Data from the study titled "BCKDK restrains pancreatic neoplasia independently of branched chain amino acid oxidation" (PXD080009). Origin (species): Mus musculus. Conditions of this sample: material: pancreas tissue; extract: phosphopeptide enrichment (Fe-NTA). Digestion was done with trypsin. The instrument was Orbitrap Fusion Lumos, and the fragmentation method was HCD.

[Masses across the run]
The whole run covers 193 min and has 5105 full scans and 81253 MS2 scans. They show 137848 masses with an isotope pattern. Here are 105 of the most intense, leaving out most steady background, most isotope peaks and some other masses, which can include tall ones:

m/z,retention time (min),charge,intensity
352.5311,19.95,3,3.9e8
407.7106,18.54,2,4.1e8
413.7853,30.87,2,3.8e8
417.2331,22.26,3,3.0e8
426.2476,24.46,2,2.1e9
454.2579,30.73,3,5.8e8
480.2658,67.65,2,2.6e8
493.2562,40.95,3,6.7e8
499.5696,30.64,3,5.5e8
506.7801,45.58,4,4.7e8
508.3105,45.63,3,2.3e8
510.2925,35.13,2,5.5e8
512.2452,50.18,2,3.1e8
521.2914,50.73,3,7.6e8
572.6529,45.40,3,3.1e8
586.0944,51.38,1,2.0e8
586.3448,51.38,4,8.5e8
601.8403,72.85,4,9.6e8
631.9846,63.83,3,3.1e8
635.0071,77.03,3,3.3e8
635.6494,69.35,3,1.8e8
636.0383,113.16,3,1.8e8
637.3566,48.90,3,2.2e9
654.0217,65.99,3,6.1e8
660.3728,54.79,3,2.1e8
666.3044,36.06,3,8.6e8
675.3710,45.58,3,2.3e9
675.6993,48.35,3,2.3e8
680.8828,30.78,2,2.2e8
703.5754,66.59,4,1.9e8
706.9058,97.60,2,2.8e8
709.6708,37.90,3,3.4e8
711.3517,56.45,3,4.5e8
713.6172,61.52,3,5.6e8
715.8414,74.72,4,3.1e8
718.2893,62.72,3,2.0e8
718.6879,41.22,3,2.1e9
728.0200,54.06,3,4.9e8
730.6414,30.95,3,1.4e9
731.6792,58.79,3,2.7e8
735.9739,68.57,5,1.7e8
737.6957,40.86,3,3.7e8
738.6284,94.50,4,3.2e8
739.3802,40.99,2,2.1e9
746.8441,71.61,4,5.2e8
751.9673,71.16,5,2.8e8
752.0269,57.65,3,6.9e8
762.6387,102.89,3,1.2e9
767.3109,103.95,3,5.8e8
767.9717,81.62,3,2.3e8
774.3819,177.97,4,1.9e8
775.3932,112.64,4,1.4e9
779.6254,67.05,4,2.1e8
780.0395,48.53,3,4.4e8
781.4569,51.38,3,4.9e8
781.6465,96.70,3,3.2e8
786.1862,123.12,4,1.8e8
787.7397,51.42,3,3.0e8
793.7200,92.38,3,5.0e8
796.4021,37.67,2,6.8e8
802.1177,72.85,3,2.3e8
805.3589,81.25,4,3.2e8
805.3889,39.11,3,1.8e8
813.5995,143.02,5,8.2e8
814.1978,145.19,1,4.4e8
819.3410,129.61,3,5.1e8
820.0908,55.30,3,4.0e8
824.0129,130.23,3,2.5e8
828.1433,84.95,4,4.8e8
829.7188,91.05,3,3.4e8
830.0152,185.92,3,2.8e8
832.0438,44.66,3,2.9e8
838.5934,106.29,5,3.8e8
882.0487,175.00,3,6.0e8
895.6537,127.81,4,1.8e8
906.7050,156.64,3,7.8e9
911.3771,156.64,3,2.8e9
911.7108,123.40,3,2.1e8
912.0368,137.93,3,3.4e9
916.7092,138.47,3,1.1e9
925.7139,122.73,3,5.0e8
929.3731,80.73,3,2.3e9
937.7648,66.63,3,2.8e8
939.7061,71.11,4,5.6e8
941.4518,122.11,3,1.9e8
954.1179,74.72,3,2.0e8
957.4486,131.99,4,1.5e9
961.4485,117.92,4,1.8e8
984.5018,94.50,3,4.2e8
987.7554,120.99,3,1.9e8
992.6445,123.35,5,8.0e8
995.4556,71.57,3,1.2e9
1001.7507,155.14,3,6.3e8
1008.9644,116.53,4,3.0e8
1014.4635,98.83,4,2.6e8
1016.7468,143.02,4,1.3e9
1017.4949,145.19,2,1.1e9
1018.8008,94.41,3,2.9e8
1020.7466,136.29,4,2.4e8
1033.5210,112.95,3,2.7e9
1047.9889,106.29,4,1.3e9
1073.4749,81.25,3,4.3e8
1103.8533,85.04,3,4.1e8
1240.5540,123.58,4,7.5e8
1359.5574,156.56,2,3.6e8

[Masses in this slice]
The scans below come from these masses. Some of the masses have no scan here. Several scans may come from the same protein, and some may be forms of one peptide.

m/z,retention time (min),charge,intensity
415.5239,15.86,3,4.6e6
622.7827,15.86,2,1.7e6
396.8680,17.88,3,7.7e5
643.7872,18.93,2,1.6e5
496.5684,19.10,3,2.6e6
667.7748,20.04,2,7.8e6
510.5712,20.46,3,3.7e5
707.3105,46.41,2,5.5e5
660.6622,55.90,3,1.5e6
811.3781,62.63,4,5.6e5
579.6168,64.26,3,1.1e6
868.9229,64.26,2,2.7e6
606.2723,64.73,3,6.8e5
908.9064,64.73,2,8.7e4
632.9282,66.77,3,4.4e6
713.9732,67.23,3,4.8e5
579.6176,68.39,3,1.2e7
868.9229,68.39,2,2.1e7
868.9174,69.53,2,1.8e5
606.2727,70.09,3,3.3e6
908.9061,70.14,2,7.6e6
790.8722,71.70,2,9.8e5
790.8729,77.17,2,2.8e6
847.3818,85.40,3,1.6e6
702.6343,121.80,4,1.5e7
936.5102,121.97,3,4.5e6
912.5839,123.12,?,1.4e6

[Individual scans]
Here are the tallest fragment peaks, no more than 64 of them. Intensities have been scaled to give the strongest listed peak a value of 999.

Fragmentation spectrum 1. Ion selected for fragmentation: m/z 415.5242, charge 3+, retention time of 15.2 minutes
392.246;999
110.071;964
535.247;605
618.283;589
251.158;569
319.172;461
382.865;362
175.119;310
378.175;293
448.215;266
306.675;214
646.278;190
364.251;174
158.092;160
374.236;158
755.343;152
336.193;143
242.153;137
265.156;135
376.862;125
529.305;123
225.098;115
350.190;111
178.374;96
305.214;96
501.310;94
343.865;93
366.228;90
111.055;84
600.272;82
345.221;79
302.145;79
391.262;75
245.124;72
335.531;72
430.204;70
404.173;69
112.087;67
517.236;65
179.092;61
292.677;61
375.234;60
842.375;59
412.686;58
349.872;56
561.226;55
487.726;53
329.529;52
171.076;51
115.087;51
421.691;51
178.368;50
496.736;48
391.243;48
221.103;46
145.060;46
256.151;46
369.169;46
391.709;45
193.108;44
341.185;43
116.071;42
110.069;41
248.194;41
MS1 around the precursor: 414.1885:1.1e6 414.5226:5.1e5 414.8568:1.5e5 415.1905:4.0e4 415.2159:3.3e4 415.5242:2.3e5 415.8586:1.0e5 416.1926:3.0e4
Interpreted peaks: 175.12 is y1 +R | 319.17 is y3 +GS | 448.22 is y4 +E | 535.25 is y5 +S | 392.25 is b1 +[TMTpro]-S | 529.31 is b2 +H | 265.16 is b2^2 | 158.09 is y1-17 | 245.12 is y2-17 | 302.15 is y3-17 | 430.20 is y4-18 | 517.24 is y5-18 | 618.28 is y6-98 | 755.34 is y7-98 | 378.18 is y7-98^2 | 256.15 is b2-18^2 | 306.68 is b3-98^2 | 350.19 is b4-98^2 | 364.25 is a1 | 501.31 is a2 | 382.87 is prec-98^3 | 145.06 is int(GS) | 110.07 is immonium H | 112.09 is immonium R-17 | 305.21 is whole tag
Leading candidate: [TMTpro]-SHT[Phospho]SEGSR
Match confidence: confident, 98%
From: Protein NDRG1 (Ndrg1, Q62433)

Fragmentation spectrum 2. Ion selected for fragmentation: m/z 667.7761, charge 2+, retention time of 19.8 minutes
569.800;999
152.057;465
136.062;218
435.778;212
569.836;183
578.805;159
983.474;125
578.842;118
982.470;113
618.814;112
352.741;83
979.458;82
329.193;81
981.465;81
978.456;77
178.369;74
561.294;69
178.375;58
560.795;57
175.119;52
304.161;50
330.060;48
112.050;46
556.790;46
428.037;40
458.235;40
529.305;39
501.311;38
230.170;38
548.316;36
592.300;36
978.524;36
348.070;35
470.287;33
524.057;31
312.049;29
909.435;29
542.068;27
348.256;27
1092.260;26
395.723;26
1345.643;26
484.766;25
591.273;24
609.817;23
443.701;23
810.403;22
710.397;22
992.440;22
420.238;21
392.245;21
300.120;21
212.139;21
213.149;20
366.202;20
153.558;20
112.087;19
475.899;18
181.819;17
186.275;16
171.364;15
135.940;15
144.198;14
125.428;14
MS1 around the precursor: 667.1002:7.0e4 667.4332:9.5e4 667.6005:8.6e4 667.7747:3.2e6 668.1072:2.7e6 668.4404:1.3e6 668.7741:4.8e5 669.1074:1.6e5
Interpreted peaks: 175.12 is y1 +R | 329.19 is y3 +GP | 458.24 is y4 +E | 392.25 is b1 +[TMTpro]-S | 529.31 is b2 +H | 501.31 is a2 | 112.09 is immonium R-17
Leading candidate: [TMTpro]-SHT[Phospho]S[Phospho]EGPR
Match confidence: fairly confident, 85%
From: Protein NDRG1 (Ndrg1, Q62433)

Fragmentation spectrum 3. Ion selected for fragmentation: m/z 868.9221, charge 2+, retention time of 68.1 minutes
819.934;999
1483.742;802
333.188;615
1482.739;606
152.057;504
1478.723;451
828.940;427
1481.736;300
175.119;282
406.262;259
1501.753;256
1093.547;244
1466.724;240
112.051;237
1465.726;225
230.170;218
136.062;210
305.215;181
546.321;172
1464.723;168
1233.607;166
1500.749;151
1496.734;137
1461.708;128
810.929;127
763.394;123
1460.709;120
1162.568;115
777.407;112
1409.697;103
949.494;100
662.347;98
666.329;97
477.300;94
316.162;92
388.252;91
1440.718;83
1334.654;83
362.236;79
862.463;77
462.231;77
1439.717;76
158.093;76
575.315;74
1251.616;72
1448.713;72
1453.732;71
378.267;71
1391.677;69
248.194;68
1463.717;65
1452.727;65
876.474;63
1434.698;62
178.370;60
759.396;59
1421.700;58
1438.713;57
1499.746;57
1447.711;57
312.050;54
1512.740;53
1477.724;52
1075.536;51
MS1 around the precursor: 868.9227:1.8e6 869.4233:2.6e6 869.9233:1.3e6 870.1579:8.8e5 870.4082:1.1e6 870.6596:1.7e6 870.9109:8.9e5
Interpreted peaks: 175.12 is y1 +R | 333.19 is y3 +GT | 462.23 is y4 +E | 575.32 is y5 +L | 662.35 is y6 +S | 763.39 is y7 +T | 862.46 is y8 +V | 949.49 is y9 +S | 1093.55 is y11 +GS | 406.26 is b1 +[TMTpro]-T | 477.30 is b2 +A | 158.09 is y1-17 | 316.16 is y3-17 | 1075.54 is y11-18 | 1162.57 is y12-98 | 1233.61 is y13-98 | 546.32 is b3-98 | 777.41 is b6-98 | 876.47 is b7-98 | 378.27 is a1 | 819.93 is prec-98^2 | 305.22 is whole tag
Leading candidate: [TMTpro]-TAS[Phospho]GSSVTSLEGTR
Match confidence: confident, 98%
From: Protein NDRG1 (Ndrg1, Q62433)

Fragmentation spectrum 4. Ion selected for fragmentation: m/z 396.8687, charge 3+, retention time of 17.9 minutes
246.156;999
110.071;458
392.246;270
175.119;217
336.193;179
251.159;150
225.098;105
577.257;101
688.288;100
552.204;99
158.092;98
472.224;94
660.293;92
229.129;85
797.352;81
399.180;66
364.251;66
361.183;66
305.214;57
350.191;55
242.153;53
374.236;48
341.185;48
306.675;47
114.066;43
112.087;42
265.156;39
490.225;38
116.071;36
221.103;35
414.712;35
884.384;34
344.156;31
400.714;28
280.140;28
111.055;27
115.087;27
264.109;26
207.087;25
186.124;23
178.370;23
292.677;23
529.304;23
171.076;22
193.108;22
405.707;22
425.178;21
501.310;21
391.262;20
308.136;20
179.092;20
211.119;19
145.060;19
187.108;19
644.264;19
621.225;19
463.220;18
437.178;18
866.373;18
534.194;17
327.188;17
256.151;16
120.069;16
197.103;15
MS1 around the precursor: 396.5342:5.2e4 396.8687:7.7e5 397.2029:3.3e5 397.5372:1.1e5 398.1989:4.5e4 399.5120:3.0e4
Interpreted peaks: 175.12 is y1 +R | 246.16 is y2 +A | 361.18 is y3 +D | 490.23 is y4 +E | 577.26 is y5 +S | 660.29 is y6 +T[Dehydrated] | 797.35 is y7 +H | 399.18 is y7^2 | 392.25 is b1 +[TMTpro]-S | 529.30 is b2 +H | 265.16 is b2^2 | 306.68 is b3^2 +T[Dehydrated] | 350.19 is b4^2 +S | 414.71 is b5^2 +E | 472.22 is b6^2 +D | 158.09 is y1-17 | 229.13 is y2-17 | 344.16 is y3-17 | 256.15 is b2-18^2 | 341.19 is b4-18^2 | 405.71 is b5-18^2 | 463.22 is b6-18^2 | 364.25 is a1 | 501.31 is a2 | 171.08 is int(T[Dehydrated]S) | 193.11 is int(HT[Dehydrated]-28) | 221.10 is int(HT[Dehydrated]) | 308.14 is int(HT[Dehydrated]S) | 437.18 is int(HT[Dehydrated]SE) | 110.07 is immonium H | 112.09 is immonium R-17 | 305.21 is whole tag
Leading candidate: [TMTpro]-SHT[Dehydrated]SEDAR
Match confidence: fairly confident, 90%
From: Protein NDRG1 (Ndrg1, Q62433)

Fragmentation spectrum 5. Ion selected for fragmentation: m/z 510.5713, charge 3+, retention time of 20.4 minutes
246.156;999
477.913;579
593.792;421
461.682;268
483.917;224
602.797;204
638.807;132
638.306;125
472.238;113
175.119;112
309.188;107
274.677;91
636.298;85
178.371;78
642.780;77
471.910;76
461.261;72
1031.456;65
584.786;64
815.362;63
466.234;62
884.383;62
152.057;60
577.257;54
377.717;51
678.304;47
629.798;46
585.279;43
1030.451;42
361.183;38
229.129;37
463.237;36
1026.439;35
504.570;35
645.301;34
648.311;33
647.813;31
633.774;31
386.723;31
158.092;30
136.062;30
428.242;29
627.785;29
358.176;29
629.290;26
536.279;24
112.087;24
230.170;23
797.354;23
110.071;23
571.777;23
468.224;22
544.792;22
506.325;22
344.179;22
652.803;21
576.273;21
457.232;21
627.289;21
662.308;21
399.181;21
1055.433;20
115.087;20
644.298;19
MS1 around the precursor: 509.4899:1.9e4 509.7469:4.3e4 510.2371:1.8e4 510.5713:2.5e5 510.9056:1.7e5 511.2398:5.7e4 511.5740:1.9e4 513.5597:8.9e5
Compared with scan 4, the neutral mass is about 341.11 Da heavier. Recurring here: scan 4's y1, y2, y3 and y5. Shifted by that mass, divided by the ion's charge: that scan's b6^2 to 642.78 (b8^2 here).
Interpreted peaks: 175.12 is y1 +R | 246.16 is y2 +A | 361.18 is y3 +D | 577.26 is y5 +SE | 678.30 is y6 +T | 815.36 is y7 +H | 274.68 is b2^2 +[TMTpro]-SR | 358.18 is b3^2 +S[Phospho] | 642.78 is b8^2 | 158.09 is y1-17 | 229.13 is y2-17 | 797.35 is y7-18 | 399.18 is y7-18^2 | 884.38 is y8-98 | 309.19 is b3-98^2 | 377.72 is b4-98^2 | 428.24 is b5-98^2 | 468.22 is b5-18^2 | 536.28 is b7-98^2 | 593.79 is b8-98^2 | 633.77 is b8-18^2 | 477.91 is prec-98^3 | 504.57 is prec-18^3 | 110.07 is immonium H | 112.09 is immonium R-17
Leading candidate: [TMTpro]-SRS[Phospho]HTSEDAR
Match confidence: fairly confident, 85%
Alternatives: [TMTpro]-S[Phospho]RSHTSEDAR, doubtful, 10%
From: Protein NDRG1 (Ndrg1, Q62433)

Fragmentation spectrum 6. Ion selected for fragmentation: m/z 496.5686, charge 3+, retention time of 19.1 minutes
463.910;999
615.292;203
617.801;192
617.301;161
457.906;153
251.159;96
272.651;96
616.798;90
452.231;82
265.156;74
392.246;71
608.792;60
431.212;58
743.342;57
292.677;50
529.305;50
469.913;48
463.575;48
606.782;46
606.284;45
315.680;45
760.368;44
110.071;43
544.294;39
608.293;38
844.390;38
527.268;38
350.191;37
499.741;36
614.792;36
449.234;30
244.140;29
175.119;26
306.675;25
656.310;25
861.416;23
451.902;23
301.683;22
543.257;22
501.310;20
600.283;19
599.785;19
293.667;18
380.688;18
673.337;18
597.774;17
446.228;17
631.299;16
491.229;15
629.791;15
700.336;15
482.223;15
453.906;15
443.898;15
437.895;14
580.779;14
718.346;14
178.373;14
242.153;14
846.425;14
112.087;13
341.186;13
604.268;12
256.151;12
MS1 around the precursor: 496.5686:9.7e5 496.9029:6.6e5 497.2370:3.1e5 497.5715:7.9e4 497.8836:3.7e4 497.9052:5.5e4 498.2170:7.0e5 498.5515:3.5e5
Relative to scan 1, the neutral mass is about 243.13 Da heavier. The peaks in common include scan 1's b1, b2, b2^2 and y1.
Interpreted peaks: 175.12 is y1 +R | 392.25 is b1 +[TMTpro]-S | 529.31 is b2 +H | 265.16 is b2^2 | 315.68 is b3^2 +T | 846.43 is b5 +SE | 452.23 is b6^2 +G | 244.14 is y2-98 | 544.29 is y5-98 | 272.65 is y5-98^2 | 673.34 is y6-98 | 760.37 is y7-98 | 380.69 is y7-98^2 | 861.42 is y8-98 | 431.21 is y8-98^2 | 499.74 is y9-98^2 | 256.15 is b2-18^2 | 306.68 is b3-18^2 | 350.19 is b4-18^2 | 501.31 is a2 | 463.91 is prec-98^3 | 110.07 is immonium H | 112.09 is immonium R-17
Leading candidate: [TMTpro]-SHTSEGSRS[Phospho]R
Match confidence: leaning, 75%
Alternatives: [TMTpro]-SHTSEGS[Phospho]RSR, doubtful, 20%
From: Protein NDRG1 (Ndrg1, Q62433)

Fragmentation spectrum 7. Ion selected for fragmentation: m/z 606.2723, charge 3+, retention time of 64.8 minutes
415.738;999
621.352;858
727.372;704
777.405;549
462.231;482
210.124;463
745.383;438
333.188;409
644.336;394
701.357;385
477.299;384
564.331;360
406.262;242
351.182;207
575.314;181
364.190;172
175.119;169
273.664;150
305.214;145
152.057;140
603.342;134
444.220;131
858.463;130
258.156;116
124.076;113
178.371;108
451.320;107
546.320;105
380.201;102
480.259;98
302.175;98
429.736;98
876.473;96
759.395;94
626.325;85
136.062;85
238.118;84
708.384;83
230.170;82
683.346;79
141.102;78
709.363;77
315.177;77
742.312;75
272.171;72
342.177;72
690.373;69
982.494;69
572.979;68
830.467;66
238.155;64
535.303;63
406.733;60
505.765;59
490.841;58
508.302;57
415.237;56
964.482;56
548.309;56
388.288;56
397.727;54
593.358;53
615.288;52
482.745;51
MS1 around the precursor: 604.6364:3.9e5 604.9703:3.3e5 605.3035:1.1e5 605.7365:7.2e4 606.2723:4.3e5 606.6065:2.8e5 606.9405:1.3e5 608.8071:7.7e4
Compared with scan 3, this peptide measures about 79.97 Da heavier. Shared peaks include that scan's b1, b2, y1, y3, y4 and y5. Shifted by that mass: scan 3's y6 to 742.31.
Interpreted peaks: 175.12 is y1 +R | 333.19 is y3 +GT | 462.23 is y4 +E | 575.31 is y5 +L | 742.31 is y6 +S[Phospho] | 406.26 is b1 +[TMTpro]-T | 477.30 is b2 +A | 564.33 is b3 +S | 621.35 is b4 +G | 708.38 is b5 +S | 258.16 is y2-18 | 315.18 is y3-18 | 444.22 is y4-18 | 644.34 is y6-98 | 745.38 is y7-98 | 546.32 is b3-18 | 603.34 is b4-18 | 690.37 is b5-18 | 777.41 is b6-98 | 876.47 is b7-98 | 593.36 is a4 | 305.21 is whole tag
Leading candidate: [TMTpro]-TASGSS[Phospho]VTS[Phospho]LEGTR
Match confidence: fairly confident, 95%
From: Protein NDRG1 (Ndrg1, Q62433)

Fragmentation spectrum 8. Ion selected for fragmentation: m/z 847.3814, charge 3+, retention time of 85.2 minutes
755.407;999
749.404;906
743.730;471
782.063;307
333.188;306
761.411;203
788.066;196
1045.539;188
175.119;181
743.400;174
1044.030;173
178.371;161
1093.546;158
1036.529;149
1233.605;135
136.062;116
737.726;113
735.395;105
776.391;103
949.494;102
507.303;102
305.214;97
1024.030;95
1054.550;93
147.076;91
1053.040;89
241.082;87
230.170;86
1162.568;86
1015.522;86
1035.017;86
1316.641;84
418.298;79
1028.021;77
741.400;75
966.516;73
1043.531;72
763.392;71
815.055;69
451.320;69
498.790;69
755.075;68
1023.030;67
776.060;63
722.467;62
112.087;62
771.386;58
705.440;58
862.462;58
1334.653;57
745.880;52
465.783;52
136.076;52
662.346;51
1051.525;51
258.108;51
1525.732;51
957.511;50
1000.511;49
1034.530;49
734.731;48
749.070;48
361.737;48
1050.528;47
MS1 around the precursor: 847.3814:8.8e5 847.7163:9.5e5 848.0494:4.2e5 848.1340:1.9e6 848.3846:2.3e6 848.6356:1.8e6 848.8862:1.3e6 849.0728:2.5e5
Compared with scan 3, the neutral mass is about 803.29 Da heavier. The peaks in common include scan 3's y1, y3, y6, y7, y8, y9 and y11.
Interpreted peaks: 175.12 is y1 +R | 333.19 is y3 +GT | 662.35 is y6 +SLE | 763.39 is y7 +T | 862.46 is y8 +V | 949.49 is y9 +S | 1036.53 is y10 +S | 1093.55 is y11 +G | 418.30 is b1 +[TMTpro]-L | 705.44 is b3 +MR | 1162.57 is y12-98 | 1233.61 is y13-98 | 465.78 is b5-98^2 | 112.09 is immonium R-17 | 305.21 is whole tag
Leading candidate: [TMTpro]-LMRS[Phospho]RT[Phospho]AS[Phospho]GSSVTSLEGTR
Match confidence: fairly confident, 95%
From: Protein NDRG1 (Ndrg1, Q62433)

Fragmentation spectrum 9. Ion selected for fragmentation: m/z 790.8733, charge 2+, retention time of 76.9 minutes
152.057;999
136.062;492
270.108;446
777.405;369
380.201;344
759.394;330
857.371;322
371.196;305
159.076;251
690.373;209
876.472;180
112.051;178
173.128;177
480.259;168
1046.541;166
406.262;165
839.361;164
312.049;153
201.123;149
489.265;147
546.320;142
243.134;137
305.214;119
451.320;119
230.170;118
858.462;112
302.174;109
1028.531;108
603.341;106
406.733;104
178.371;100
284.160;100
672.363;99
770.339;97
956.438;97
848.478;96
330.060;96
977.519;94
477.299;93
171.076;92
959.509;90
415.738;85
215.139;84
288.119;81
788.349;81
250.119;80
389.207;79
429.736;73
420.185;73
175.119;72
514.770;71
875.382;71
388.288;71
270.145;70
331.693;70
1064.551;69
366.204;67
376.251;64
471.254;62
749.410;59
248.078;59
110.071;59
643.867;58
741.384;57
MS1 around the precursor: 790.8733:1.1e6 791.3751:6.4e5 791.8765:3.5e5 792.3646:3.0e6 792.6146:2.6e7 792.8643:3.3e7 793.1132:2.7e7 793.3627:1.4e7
Interpreted peaks: 406.26 is b1 +[TMTpro]-T | 477.30 is b2 +A | 788.35 is b5 +S[Phospho]GS | 875.38 is b6 +S | 159.08 is y2-18 | 288.12 is y3-18 | 546.32 is b3-98 | 603.34 is b4-98 | 690.37 is b5-98 | 770.34 is b5-18 | 777.41 is b6-98 | 857.37 is b6-18 | 876.47 is b7-98 | 956.44 is b7-18 | 977.52 is b8-98 | 1064.55 is b9-98 | 305.21 is whole tag
Leading candidate: [TMTpro]-TAS[Phospho]GSSVTSLEGT
Match confidence: confident, 99%
From: Protein NDRG1 (Ndrg1, Q62433)

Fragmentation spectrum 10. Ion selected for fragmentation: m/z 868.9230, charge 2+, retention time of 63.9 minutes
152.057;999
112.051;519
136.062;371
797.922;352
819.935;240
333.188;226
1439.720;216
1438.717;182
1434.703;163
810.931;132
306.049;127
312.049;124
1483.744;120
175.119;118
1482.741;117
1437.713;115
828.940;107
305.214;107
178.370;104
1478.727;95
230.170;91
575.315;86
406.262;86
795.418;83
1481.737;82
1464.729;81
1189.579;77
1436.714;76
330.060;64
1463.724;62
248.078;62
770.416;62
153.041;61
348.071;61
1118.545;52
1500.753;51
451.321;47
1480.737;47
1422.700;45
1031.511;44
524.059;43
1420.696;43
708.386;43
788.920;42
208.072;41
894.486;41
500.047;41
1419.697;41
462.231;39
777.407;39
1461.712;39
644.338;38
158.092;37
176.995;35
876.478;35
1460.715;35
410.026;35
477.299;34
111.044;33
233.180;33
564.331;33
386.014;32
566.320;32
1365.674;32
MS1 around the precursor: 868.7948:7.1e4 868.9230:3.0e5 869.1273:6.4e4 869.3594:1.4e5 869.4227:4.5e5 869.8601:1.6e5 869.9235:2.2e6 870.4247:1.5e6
The same precursor as scan 3, but 4 min earlier. A modification may sit on another residue here, which would move the fragments between the two sites. Recurring here: scan 3's b1, b2, y1, y3, y4 and y5.
Interpreted peaks: 175.12 is y1 +R | 333.19 is y3 +GT | 462.23 is y4 +E | 575.32 is y5 +L | 406.26 is b1 +[TMTpro]-T | 477.30 is b2 +A | 564.33 is b3 +S | 708.39 is b5 +GS | 795.42 is b6 +S | 894.49 is b7 +V | 158.09 is y1-17 | 644.34 is y6-98 | 777.41 is b6-18 | 876.48 is b7-18 | 819.94 is prec-98^2 | 305.21 is whole tag
Leading candidate: [TMTpro]-TASGSSVTS[Phospho]LEGTR
Match confidence: fairly confident, 90%
Alternatives: [TMTpro]-TASGSSVT[Phospho]SLEGTR, doubtful, 5%
From: Protein NDRG1 (Ndrg1, Q62433)

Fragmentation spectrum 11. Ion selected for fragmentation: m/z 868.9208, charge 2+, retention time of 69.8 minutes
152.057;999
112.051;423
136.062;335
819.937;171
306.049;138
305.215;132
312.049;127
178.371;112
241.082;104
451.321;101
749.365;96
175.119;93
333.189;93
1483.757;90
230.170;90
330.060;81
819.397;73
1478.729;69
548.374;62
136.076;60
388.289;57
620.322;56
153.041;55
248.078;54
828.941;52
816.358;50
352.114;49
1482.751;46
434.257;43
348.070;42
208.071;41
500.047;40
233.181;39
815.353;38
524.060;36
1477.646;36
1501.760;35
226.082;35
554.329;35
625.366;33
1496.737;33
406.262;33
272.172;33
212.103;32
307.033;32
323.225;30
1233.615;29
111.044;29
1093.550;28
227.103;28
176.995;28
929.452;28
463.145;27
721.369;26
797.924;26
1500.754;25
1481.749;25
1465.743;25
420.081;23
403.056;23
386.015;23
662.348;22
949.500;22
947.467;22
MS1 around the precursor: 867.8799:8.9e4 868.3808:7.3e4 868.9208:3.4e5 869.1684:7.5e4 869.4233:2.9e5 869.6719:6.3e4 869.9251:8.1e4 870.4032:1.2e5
The same precursor as scan 3, but 2 min later. Shared peaks include that scan's b1, y1, y3, y6, y9 and y11.
Interpreted peaks: 175.12 is y1 +R | 333.19 is y3 +GT | 662.35 is y6 +SLE | 949.50 is y9 +SVT | 1093.55 is y11 +GS | 406.26 is b1 +[TMTpro]-T | 1233.62 is y13-98 | 819.94 is prec-98^2 | 305.22 is whole tag
Leading candidate: [TMTpro]-TAS[Phospho]GSSVTSLEGTR
Match confidence: leaning, 80%
Alternatives: [TMTpro]-TASGS[Phospho]SVTSLEGTR, doubtful, 5%
From: Protein NDRG1 (Ndrg1, Q62433)

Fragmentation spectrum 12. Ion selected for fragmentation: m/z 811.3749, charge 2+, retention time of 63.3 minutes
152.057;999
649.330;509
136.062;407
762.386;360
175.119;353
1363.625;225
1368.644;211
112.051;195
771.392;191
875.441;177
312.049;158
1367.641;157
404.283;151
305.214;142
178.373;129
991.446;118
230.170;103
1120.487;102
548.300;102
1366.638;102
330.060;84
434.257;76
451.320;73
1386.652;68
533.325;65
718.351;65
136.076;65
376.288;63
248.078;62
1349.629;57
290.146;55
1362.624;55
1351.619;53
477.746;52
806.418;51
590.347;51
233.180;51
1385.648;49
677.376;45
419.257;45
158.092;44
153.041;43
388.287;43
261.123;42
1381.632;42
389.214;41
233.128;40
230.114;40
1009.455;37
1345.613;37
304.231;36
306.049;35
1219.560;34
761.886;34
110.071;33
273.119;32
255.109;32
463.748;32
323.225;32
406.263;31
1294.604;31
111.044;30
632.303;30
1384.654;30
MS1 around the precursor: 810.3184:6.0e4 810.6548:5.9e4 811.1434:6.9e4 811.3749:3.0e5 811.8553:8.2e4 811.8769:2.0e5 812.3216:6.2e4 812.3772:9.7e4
Interpreted peaks: 175.12 is y1 +R | 290.15 is y2 +D | 389.21 is y3 +V | 649.33 is y5 +PY | 404.28 is b1 +[TMTpro]-V | 533.33 is b2 +E | 590.35 is b3 +G | 677.38 is b4 +S | 806.42 is b5 +E | 158.09 is y1-17 | 273.12 is y2-17 | 632.30 is y5-17 | 718.35 is y6-98 | 991.45 is y9-98 | 1120.49 is y10-98 | 875.44 is b6-98 | 376.29 is a1 | 762.39 is prec-98^2 | 136.08 is immonium Y | 305.21 is whole tag
Leading candidate: [TMTpro]-VEGSES[Phospho]PYVDR
Match confidence: confident, 99%
From: Splicing factor ESS-2 homolog (Ess2, O70279)

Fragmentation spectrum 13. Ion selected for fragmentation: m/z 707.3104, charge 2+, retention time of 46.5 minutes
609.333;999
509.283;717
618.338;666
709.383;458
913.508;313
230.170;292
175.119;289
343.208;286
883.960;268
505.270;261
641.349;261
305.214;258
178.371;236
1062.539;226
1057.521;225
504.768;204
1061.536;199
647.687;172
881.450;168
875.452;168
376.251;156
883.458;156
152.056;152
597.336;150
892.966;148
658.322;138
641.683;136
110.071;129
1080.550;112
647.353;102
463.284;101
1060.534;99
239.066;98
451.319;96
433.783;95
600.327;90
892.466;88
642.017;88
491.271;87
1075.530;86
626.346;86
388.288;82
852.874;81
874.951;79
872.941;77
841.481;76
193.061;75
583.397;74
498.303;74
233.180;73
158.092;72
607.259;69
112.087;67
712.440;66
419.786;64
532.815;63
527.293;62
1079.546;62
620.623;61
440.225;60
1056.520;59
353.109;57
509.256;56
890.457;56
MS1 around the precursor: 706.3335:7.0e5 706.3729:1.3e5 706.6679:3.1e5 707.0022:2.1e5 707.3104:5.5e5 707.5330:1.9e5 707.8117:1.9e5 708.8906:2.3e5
Interpreted peaks: 175.12 is y1 +R | 343.21 is y3 +PA | 607.26 is y5 +PS[Phospho] | 376.25 is b1 +[TMTpro]-A | 463.28 is b2 +S | 626.35 is b3 +Y | 158.09 is y1-17 | 509.28 is y5-98 | 709.38 is b4-98 | 658.32 is prec-98^2 | 112.09 is immonium R-17 | 305.21 is whole tag
Leading candidate: [TMTpro]-ASYT[Phospho]PS[Phospho]PAR
Match confidence: confident, 99%
From: Splicing factor ESS-2 homolog (Ess2, O70279)

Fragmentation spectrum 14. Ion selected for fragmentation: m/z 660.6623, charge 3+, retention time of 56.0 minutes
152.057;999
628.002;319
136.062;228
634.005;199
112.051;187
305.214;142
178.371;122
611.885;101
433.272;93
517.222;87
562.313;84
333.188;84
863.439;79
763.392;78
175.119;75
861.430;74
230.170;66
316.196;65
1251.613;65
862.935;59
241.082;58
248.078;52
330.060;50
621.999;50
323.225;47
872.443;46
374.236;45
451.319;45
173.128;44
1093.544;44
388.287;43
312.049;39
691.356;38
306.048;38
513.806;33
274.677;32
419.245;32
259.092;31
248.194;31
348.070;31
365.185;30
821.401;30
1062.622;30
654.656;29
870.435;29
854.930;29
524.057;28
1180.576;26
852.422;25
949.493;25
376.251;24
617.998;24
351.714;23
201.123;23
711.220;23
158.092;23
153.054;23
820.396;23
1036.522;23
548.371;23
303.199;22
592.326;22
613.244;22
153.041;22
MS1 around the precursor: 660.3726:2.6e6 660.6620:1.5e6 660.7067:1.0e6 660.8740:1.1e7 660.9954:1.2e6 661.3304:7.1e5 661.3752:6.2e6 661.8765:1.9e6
Compared with scan 3, the neutral mass is about 243.14 Da heavier. Shared peaks include scan 3's y1, y3, y7, y9 and y11.
Interpreted peaks: 175.12 is y1 +R | 333.19 is y3 +GT | 763.39 is y7 | 949.49 is y9 +SV | 1036.52 is y10 +S | 1093.54 is y11 +G | 1180.58 is y12 +S | 1251.61 is y13 +A | 365.19 is b3^2 +[TMTpro]-S[Phospho]RT | 158.09 is y1-17 | 316.20 is b3-98^2 | 351.71 is b4-98^2 | 628.00 is prec-98^3 | 654.66 is prec-18^3 | 305.21 is whole tag
Leading candidate: [TMTpro]-S[Phospho]RTASGSSVTSLEGTR
Match confidence: tentative, 55%
Alternatives: [TMTpro]-SRT[Phospho]ASGSSVTSLEGTR, tentative, 45%
From: Protein NDRG1 (Ndrg1, Q62433)

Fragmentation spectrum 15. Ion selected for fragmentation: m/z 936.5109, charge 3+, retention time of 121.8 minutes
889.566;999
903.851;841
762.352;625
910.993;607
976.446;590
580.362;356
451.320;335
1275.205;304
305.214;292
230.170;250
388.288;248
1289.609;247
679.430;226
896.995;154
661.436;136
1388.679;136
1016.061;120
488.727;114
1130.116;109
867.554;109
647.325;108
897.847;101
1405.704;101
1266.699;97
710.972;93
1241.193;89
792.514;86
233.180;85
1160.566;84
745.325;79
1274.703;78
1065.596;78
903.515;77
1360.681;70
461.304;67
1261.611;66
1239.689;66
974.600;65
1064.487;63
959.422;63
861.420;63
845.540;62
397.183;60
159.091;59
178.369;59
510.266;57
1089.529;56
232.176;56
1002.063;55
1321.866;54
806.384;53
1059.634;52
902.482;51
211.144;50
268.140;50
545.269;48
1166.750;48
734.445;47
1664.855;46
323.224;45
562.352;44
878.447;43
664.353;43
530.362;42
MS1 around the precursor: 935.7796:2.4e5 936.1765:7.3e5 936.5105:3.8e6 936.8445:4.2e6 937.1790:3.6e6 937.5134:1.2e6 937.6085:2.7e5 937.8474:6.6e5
Interpreted peaks: 451.32 is y1 +K[TMTpro] | 580.36 is y2 +E | 679.43 is y3 +V | 792.51 is y4 +L | 889.57 is y5 +P | 1321.87 is y6 +K[TMTpro] | 661.44 is y6^2 | 710.97 is y7^2 +V | 867.55 is y10^2 +LAE | 974.60 is y12^2 +VD | 562.35 is y2-18 | 268.14 is b2-98 | 397.18 is b3-98 | 510.27 is b4-98 | 647.33 is b5-98 | 762.35 is b6-98 | 861.42 is b7-98 | 976.45 is b8-98 | 488.73 is b8-98^2 | 1089.53 is b9-98 | 545.27 is b9-98^2 | 1160.57 is b10-98 | 1289.61 is b11-98 | 1388.68 is b12-98 | 910.99 is b13-98^2 | 1016.06 is b15-98^2 | 1065.60 is b16-98^2 | 1130.12 is b17-98^2 | 903.85 is prec-98^3 | 211.14 is int(PL) | 530.36 is int(K[TMTpro]P) | 305.21 is whole tag
Leading candidate: [Acetyl]-S[Phospho]RELHDVDLAEVK[TMTpro]PLVEK[TMTpro]
Match confidence: confident, 99%
From: Protein NDRG1 (Ndrg1, Q62433)

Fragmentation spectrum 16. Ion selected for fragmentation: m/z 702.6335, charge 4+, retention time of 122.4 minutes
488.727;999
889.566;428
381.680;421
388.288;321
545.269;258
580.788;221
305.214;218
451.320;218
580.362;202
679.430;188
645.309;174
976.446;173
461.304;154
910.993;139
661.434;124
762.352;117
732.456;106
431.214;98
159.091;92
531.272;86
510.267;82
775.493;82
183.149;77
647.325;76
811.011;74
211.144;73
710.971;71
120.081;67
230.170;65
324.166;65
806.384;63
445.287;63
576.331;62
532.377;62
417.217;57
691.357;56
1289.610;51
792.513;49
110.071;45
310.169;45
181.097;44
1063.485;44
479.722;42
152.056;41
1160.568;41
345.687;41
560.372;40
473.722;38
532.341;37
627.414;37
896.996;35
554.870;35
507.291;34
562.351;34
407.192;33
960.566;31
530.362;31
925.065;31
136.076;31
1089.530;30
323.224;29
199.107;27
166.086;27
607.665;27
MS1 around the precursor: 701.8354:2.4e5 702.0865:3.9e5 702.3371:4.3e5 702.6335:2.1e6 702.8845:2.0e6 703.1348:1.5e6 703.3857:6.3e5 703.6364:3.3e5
Same neutral mass as scan 15, in a different charge state. The peaks in common include that scan's y1, y2, y3, y4, y5, y6^2 and y7^2.
Interpreted peaks: 451.32 is y1 +K[TMTpro] | 580.36 is y2 +E | 679.43 is y3 +V | 792.51 is y4 +L | 889.57 is y5 +P | 445.29 is y5^2 | 661.43 is y6^2 +K[TMTpro] | 710.97 is y7^2 +V | 775.49 is y8^2 +E | 811.01 is y9^2 +A | 925.07 is y11^2 +DL | 562.35 is y2-18 | 510.27 is b4-98 | 647.33 is b5-98 | 324.17 is b5-98^2 | 762.35 is b6-98 | 381.68 is b6-98^2 | 431.21 is b7-98^2 | 976.45 is b8-98 | 488.73 is b8-98^2 | 1089.53 is b9-98 | 545.27 is b9-98^2 | 1160.57 is b10-98 | 580.79 is b10-98^2 | 1289.61 is b11-98 | 645.31 is b11-98^2 | 910.99 is b13-98^2 | 183.15 is int(PL-28) | 211.14 is int(PL) | 530.36 is int(K[TMTpro]P) | 532.38 is int(VK[TMTpro]) | 732.46 is int(AEVK[TMTpro]) | 110.07 is immonium H | 305.21 is whole tag
Leading candidate: [Acetyl]-S[Phospho]RELHDVDLAEVK[TMTpro]PLVEK[TMTpro]
Match confidence: confident, 99%
From: Protein NDRG1 (Ndrg1, Q62433)

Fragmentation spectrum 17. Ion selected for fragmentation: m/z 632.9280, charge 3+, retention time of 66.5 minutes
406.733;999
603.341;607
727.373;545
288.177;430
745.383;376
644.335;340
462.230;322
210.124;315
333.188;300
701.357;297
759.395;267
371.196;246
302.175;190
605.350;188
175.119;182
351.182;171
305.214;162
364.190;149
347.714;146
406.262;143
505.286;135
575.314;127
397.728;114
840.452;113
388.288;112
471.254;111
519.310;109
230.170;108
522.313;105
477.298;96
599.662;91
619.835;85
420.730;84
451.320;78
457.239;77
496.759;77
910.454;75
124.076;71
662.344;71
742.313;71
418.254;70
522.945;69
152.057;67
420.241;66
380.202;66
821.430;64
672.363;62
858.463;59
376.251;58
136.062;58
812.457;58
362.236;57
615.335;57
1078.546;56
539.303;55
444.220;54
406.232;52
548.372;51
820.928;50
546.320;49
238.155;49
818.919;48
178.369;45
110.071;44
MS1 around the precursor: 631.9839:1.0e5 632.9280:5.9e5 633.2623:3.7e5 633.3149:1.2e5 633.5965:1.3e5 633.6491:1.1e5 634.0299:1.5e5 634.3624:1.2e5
Relative to scan 7, this peptide measures about 79.97 Da heavier. Recurring here: that scan's b1, b2, y1, y3, y4, y5 and y6.
Interpreted peaks: 175.12 is y1 +R | 333.19 is y3 +GT | 462.23 is y4 +E | 575.31 is y5 +L | 742.31 is y6 +S[Phospho] | 406.26 is b1 +[TMTpro]-T | 477.30 is b2 +A | 444.22 is y4-18 | 644.34 is y6-98 | 745.38 is y7-98 | 546.32 is b3-98 | 603.34 is b4-98 | 305.21 is whole tag
Leading candidate: [TMTpro]-TAS[Phospho]GSS[Phospho]VTS[Phospho]LEGTR
Match confidence: tentative, 50%
Alternatives: [TMTpro]-TAS[Phospho]GS[Phospho]SVTS[Phospho]LEGTR, doubtful, 35%
From: Protein NDRG1 (Ndrg1, Q62433)

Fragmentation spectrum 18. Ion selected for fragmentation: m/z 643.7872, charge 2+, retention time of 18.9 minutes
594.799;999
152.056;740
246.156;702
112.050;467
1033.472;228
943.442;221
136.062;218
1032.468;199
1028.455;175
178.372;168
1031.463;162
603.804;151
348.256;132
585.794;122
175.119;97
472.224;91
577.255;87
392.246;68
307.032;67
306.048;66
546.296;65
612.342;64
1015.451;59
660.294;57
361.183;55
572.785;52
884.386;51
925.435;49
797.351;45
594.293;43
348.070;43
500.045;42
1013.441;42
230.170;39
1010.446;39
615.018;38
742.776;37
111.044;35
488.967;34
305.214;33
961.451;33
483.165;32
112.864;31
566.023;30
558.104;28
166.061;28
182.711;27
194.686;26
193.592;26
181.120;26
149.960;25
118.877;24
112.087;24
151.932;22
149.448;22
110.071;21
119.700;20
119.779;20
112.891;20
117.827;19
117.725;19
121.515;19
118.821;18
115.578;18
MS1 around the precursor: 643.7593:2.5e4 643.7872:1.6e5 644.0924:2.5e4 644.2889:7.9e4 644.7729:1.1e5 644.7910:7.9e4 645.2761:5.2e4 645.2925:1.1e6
Relative to scan 5, the neutral mass is about 243.13 Da lighter. The peaks in common include that scan's y1, y2, y3 and y5.
Interpreted peaks: 175.12 is y1 +R | 246.16 is y2 +A | 361.18 is y3 +D | 577.26 is y5 +SE | 392.25 is b1 +[TMTpro]-S | 797.35 is b4 +HT[Phospho]S | 660.29 is y6-98 | 612.34 is b3-98 | 943.44 is b6-98 | 594.80 is prec-98^2 | 110.07 is immonium H | 112.09 is immonium R-17 | 305.21 is whole tag
Leading candidate: [TMTpro]-SHT[Phospho]SEDAR
Match confidence: fairly confident, 95%
From: Protein NDRG1 (Ndrg1, Q62433)

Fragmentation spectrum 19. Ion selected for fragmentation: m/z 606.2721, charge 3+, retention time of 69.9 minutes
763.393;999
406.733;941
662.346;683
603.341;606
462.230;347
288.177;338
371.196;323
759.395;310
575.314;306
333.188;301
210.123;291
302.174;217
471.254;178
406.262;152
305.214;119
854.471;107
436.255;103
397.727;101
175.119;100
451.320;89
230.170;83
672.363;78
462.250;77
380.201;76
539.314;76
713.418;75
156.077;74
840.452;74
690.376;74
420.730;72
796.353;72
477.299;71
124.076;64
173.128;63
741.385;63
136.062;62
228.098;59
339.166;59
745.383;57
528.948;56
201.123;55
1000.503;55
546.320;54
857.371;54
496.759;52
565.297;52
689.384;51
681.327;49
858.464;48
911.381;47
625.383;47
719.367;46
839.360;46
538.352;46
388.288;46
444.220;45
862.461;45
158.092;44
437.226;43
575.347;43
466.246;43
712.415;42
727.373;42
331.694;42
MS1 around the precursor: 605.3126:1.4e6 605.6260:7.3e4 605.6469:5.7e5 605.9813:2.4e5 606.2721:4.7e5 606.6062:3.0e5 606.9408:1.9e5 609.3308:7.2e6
The same precursor as scan 7, but 5 min later. A modification may sit on another residue here, which would move the fragments between the two sites. The peaks in common include scan 7's b1, b2, y1, y3, y4 and y5.
Interpreted peaks: 175.12 is y1 +R | 333.19 is y3 +GT | 462.23 is y4 +E | 575.31 is y5 +L | 662.35 is y6 +S | 763.39 is y7 +T | 862.46 is y8 +V | 406.26 is b1 +[TMTpro]-T | 477.30 is b2 +A | 158.09 is y1-17 | 444.22 is y4-18 | 745.38 is y7-18 | 466.25 is y9-98^2 | 546.32 is b3-98 | 603.34 is b4-98 | 690.38 is b5-98 | 857.37 is b6-98 | 173.13 is int(VT-28) | 201.12 is int(VT) | 305.21 is whole tag
Leading candidate: [TMTpro]-TAS[Phospho]GSS[Phospho]VTSLEGTR
Match confidence: fairly confident, 90%
From: Protein NDRG1 (Ndrg1, Q62433)

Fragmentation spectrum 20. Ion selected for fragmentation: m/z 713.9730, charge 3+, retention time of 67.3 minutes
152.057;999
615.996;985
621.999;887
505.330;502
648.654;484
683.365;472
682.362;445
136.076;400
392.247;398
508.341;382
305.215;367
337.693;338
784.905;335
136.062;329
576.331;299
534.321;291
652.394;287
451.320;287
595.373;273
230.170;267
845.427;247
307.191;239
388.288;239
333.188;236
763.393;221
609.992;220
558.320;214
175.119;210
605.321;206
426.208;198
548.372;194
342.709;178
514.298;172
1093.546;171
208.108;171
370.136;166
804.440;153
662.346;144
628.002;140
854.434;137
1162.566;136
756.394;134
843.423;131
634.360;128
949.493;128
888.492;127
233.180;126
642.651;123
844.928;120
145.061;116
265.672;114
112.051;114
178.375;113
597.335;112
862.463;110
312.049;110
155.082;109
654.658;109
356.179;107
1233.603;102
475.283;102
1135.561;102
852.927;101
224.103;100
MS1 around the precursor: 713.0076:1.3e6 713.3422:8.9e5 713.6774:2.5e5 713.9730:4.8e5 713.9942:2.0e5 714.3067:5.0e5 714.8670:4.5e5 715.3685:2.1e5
Compared with scan 19, the neutral mass is about 323.10 Da heavier. Shared peaks include scan 19's y1, y3, y6, y7 and y8.
Interpreted peaks: 175.12 is y1 +R | 333.19 is y3 +GT | 662.35 is y6 +SLE | 763.39 is y7 +T | 862.46 is y8 +V | 949.49 is y9 +S | 1093.55 is y11 +GS | 845.43 is y8-17 | 1162.57 is y12-98 | 1233.60 is y13-98 | 265.67 is b2-98^2 | 356.18 is b3-98^2 | 305.22 is whole tag
Leading candidate: [TMTpro]-S[Phospho]RT[Phospho]AS[Phospho]GSSVTSLEGTR
Match confidence: leaning, 80%
Alternatives: [TMTpro]-S[Phospho]RT[Phospho]ASGS[Phospho]SVTSLEGTR, doubtful, 5%
From: Protein NDRG1 (Ndrg1, Q62433)

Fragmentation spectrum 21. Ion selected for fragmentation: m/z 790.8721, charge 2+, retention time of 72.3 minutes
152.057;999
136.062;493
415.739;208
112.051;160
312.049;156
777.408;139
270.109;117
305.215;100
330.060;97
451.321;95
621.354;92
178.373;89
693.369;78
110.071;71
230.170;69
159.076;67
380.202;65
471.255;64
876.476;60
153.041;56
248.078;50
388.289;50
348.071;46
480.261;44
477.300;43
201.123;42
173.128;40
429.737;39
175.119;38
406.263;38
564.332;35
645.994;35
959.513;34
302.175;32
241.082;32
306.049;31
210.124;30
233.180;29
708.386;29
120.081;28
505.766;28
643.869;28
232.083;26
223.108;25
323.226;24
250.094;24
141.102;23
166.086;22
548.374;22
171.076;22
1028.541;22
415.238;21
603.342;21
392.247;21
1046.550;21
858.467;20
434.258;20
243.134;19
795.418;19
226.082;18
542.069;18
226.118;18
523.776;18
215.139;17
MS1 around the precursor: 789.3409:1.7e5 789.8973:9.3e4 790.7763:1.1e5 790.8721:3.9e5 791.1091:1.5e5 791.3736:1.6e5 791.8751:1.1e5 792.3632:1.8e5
Interpreted peaks: 406.26 is b1 +[TMTpro]-T | 477.30 is b2 +A | 564.33 is b3 +S | 621.35 is b4 +G | 708.39 is b5 +S | 795.42 is b6 +S | 159.08 is y2-18 | 603.34 is b4-18 | 777.41 is b6-18 | 876.48 is b7-18 | 305.22 is whole tag
Leading candidate: [TMTpro]-TASGSSVTS[Phospho]LEGT
Match confidence: tentative, 40%
Alternatives: [TMTpro]-TASGSSVT[Phospho]SLEGT, doubtful, 20%; [TMTpro]-TASGSSVTSLEGT[Phospho], doubtful, 10%
From: Protein NDRG1 (Ndrg1, Q62433), if the peptide is right

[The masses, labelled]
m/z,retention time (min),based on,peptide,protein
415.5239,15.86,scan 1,[TMTpro]-SHT[Phospho]SEGSR,Ndrg1
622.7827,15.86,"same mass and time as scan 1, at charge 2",[TMTpro]-SHT[Phospho]SEGSR,Ndrg1
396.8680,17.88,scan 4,[TMTpro]-SHT[Dehydrated]SEDAR,Ndrg1
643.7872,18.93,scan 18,[TMTpro]-SHT[Phospho]SEDAR,Ndrg1
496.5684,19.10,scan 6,[TMTpro]-SHTSEGSRS[Phospho]R (site uncertain),Ndrg1
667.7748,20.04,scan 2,[TMTpro]-SHT[Phospho]S[Phospho]EGPR,Ndrg1
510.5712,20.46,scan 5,[TMTpro]-SRS[Phospho]HTSEDAR (site uncertain),Ndrg1
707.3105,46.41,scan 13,[TMTpro]-ASYT[Phospho]PS[Phospho]PAR,Ess2
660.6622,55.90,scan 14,[TMTpro]-S[Phospho]RTASGSSVTSLEGTR (site uncertain),Ndrg1
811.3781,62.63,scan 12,[TMTpro]-VEGSES[Phospho]PYVDR,Ess2
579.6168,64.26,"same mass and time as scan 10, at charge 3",[TMTpro]-TASGSSVTS[Phospho]LEGTR (site uncertain),Ndrg1
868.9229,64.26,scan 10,[TMTpro]-TASGSSVTS[Phospho]LEGTR (site uncertain),Ndrg1
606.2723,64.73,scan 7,[TMTpro]-TASGSS[Phospho]VTS[Phospho]LEGTR,Ndrg1
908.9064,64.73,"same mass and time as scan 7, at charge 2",[TMTpro]-TASGSS[Phospho]VTS[Phospho]LEGTR,Ndrg1
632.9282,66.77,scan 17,[TMTpro]-TAS[Phospho]GSS[Phospho]VTS[Phospho]LEGTR (site uncertain),Ndrg1
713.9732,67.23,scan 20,[TMTpro]-S[Phospho]RT[Phospho]AS[Phospho]GSSVTSLEGTR (site uncertain),Ndrg1
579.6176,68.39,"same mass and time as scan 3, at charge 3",[TMTpro]-TAS[Phospho]GSSVTSLEGTR,Ndrg1
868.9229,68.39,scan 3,[TMTpro]-TAS[Phospho]GSSVTSLEGTR,Ndrg1
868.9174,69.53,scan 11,[TMTpro]-TAS[Phospho]GSSVTSLEGTR (site uncertain),Ndrg1
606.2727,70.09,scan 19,[TMTpro]-TAS[Phospho]GSS[Phospho]VTSLEGTR,Ndrg1
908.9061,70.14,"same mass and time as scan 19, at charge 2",[TMTpro]-TAS[Phospho]GSS[Phospho]VTSLEGTR,Ndrg1
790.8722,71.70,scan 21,[TMTpro]-TASGSSVTS[Phospho]LEGT (only a guess),"Ndrg1, if the peptide is right"
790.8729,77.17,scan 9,[TMTpro]-TAS[Phospho]GSSVTSLEGT,Ndrg1
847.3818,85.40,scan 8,[TMTpro]-LMRS[Phospho]RT[Phospho]AS[Phospho]GSSVTSLEGTR,Ndrg1
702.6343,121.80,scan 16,[Acetyl]-S[Phospho]RELHDVDLAEVK[TMTpro]PLVEK[TMTpro],Ndrg1
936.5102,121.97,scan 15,[Acetyl]-S[Phospho]RELHDVDLAEVK[TMTpro]PLVEK[TMTpro],Ndrg1
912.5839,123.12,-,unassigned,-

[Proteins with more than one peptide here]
- Scans 1, 2, 3, 4, 5, 6, 7, 8, 9, 10, 11, 14, 15, 16, 17, 18, 19 and 20: 10 peptides of Protein NDRG1 (Ndrg1, Q62433). These scans cover residues 2-19, 323-341, 344-351 and 354-371 of its 394 residues. Scan 21 may belong here too.
- Scans 12 and 13: 2 peptides of Splicing factor ESS-2 homolog (Ess2, O70279). These scans cover residues 331-341 and 419-427 of its 479 residues.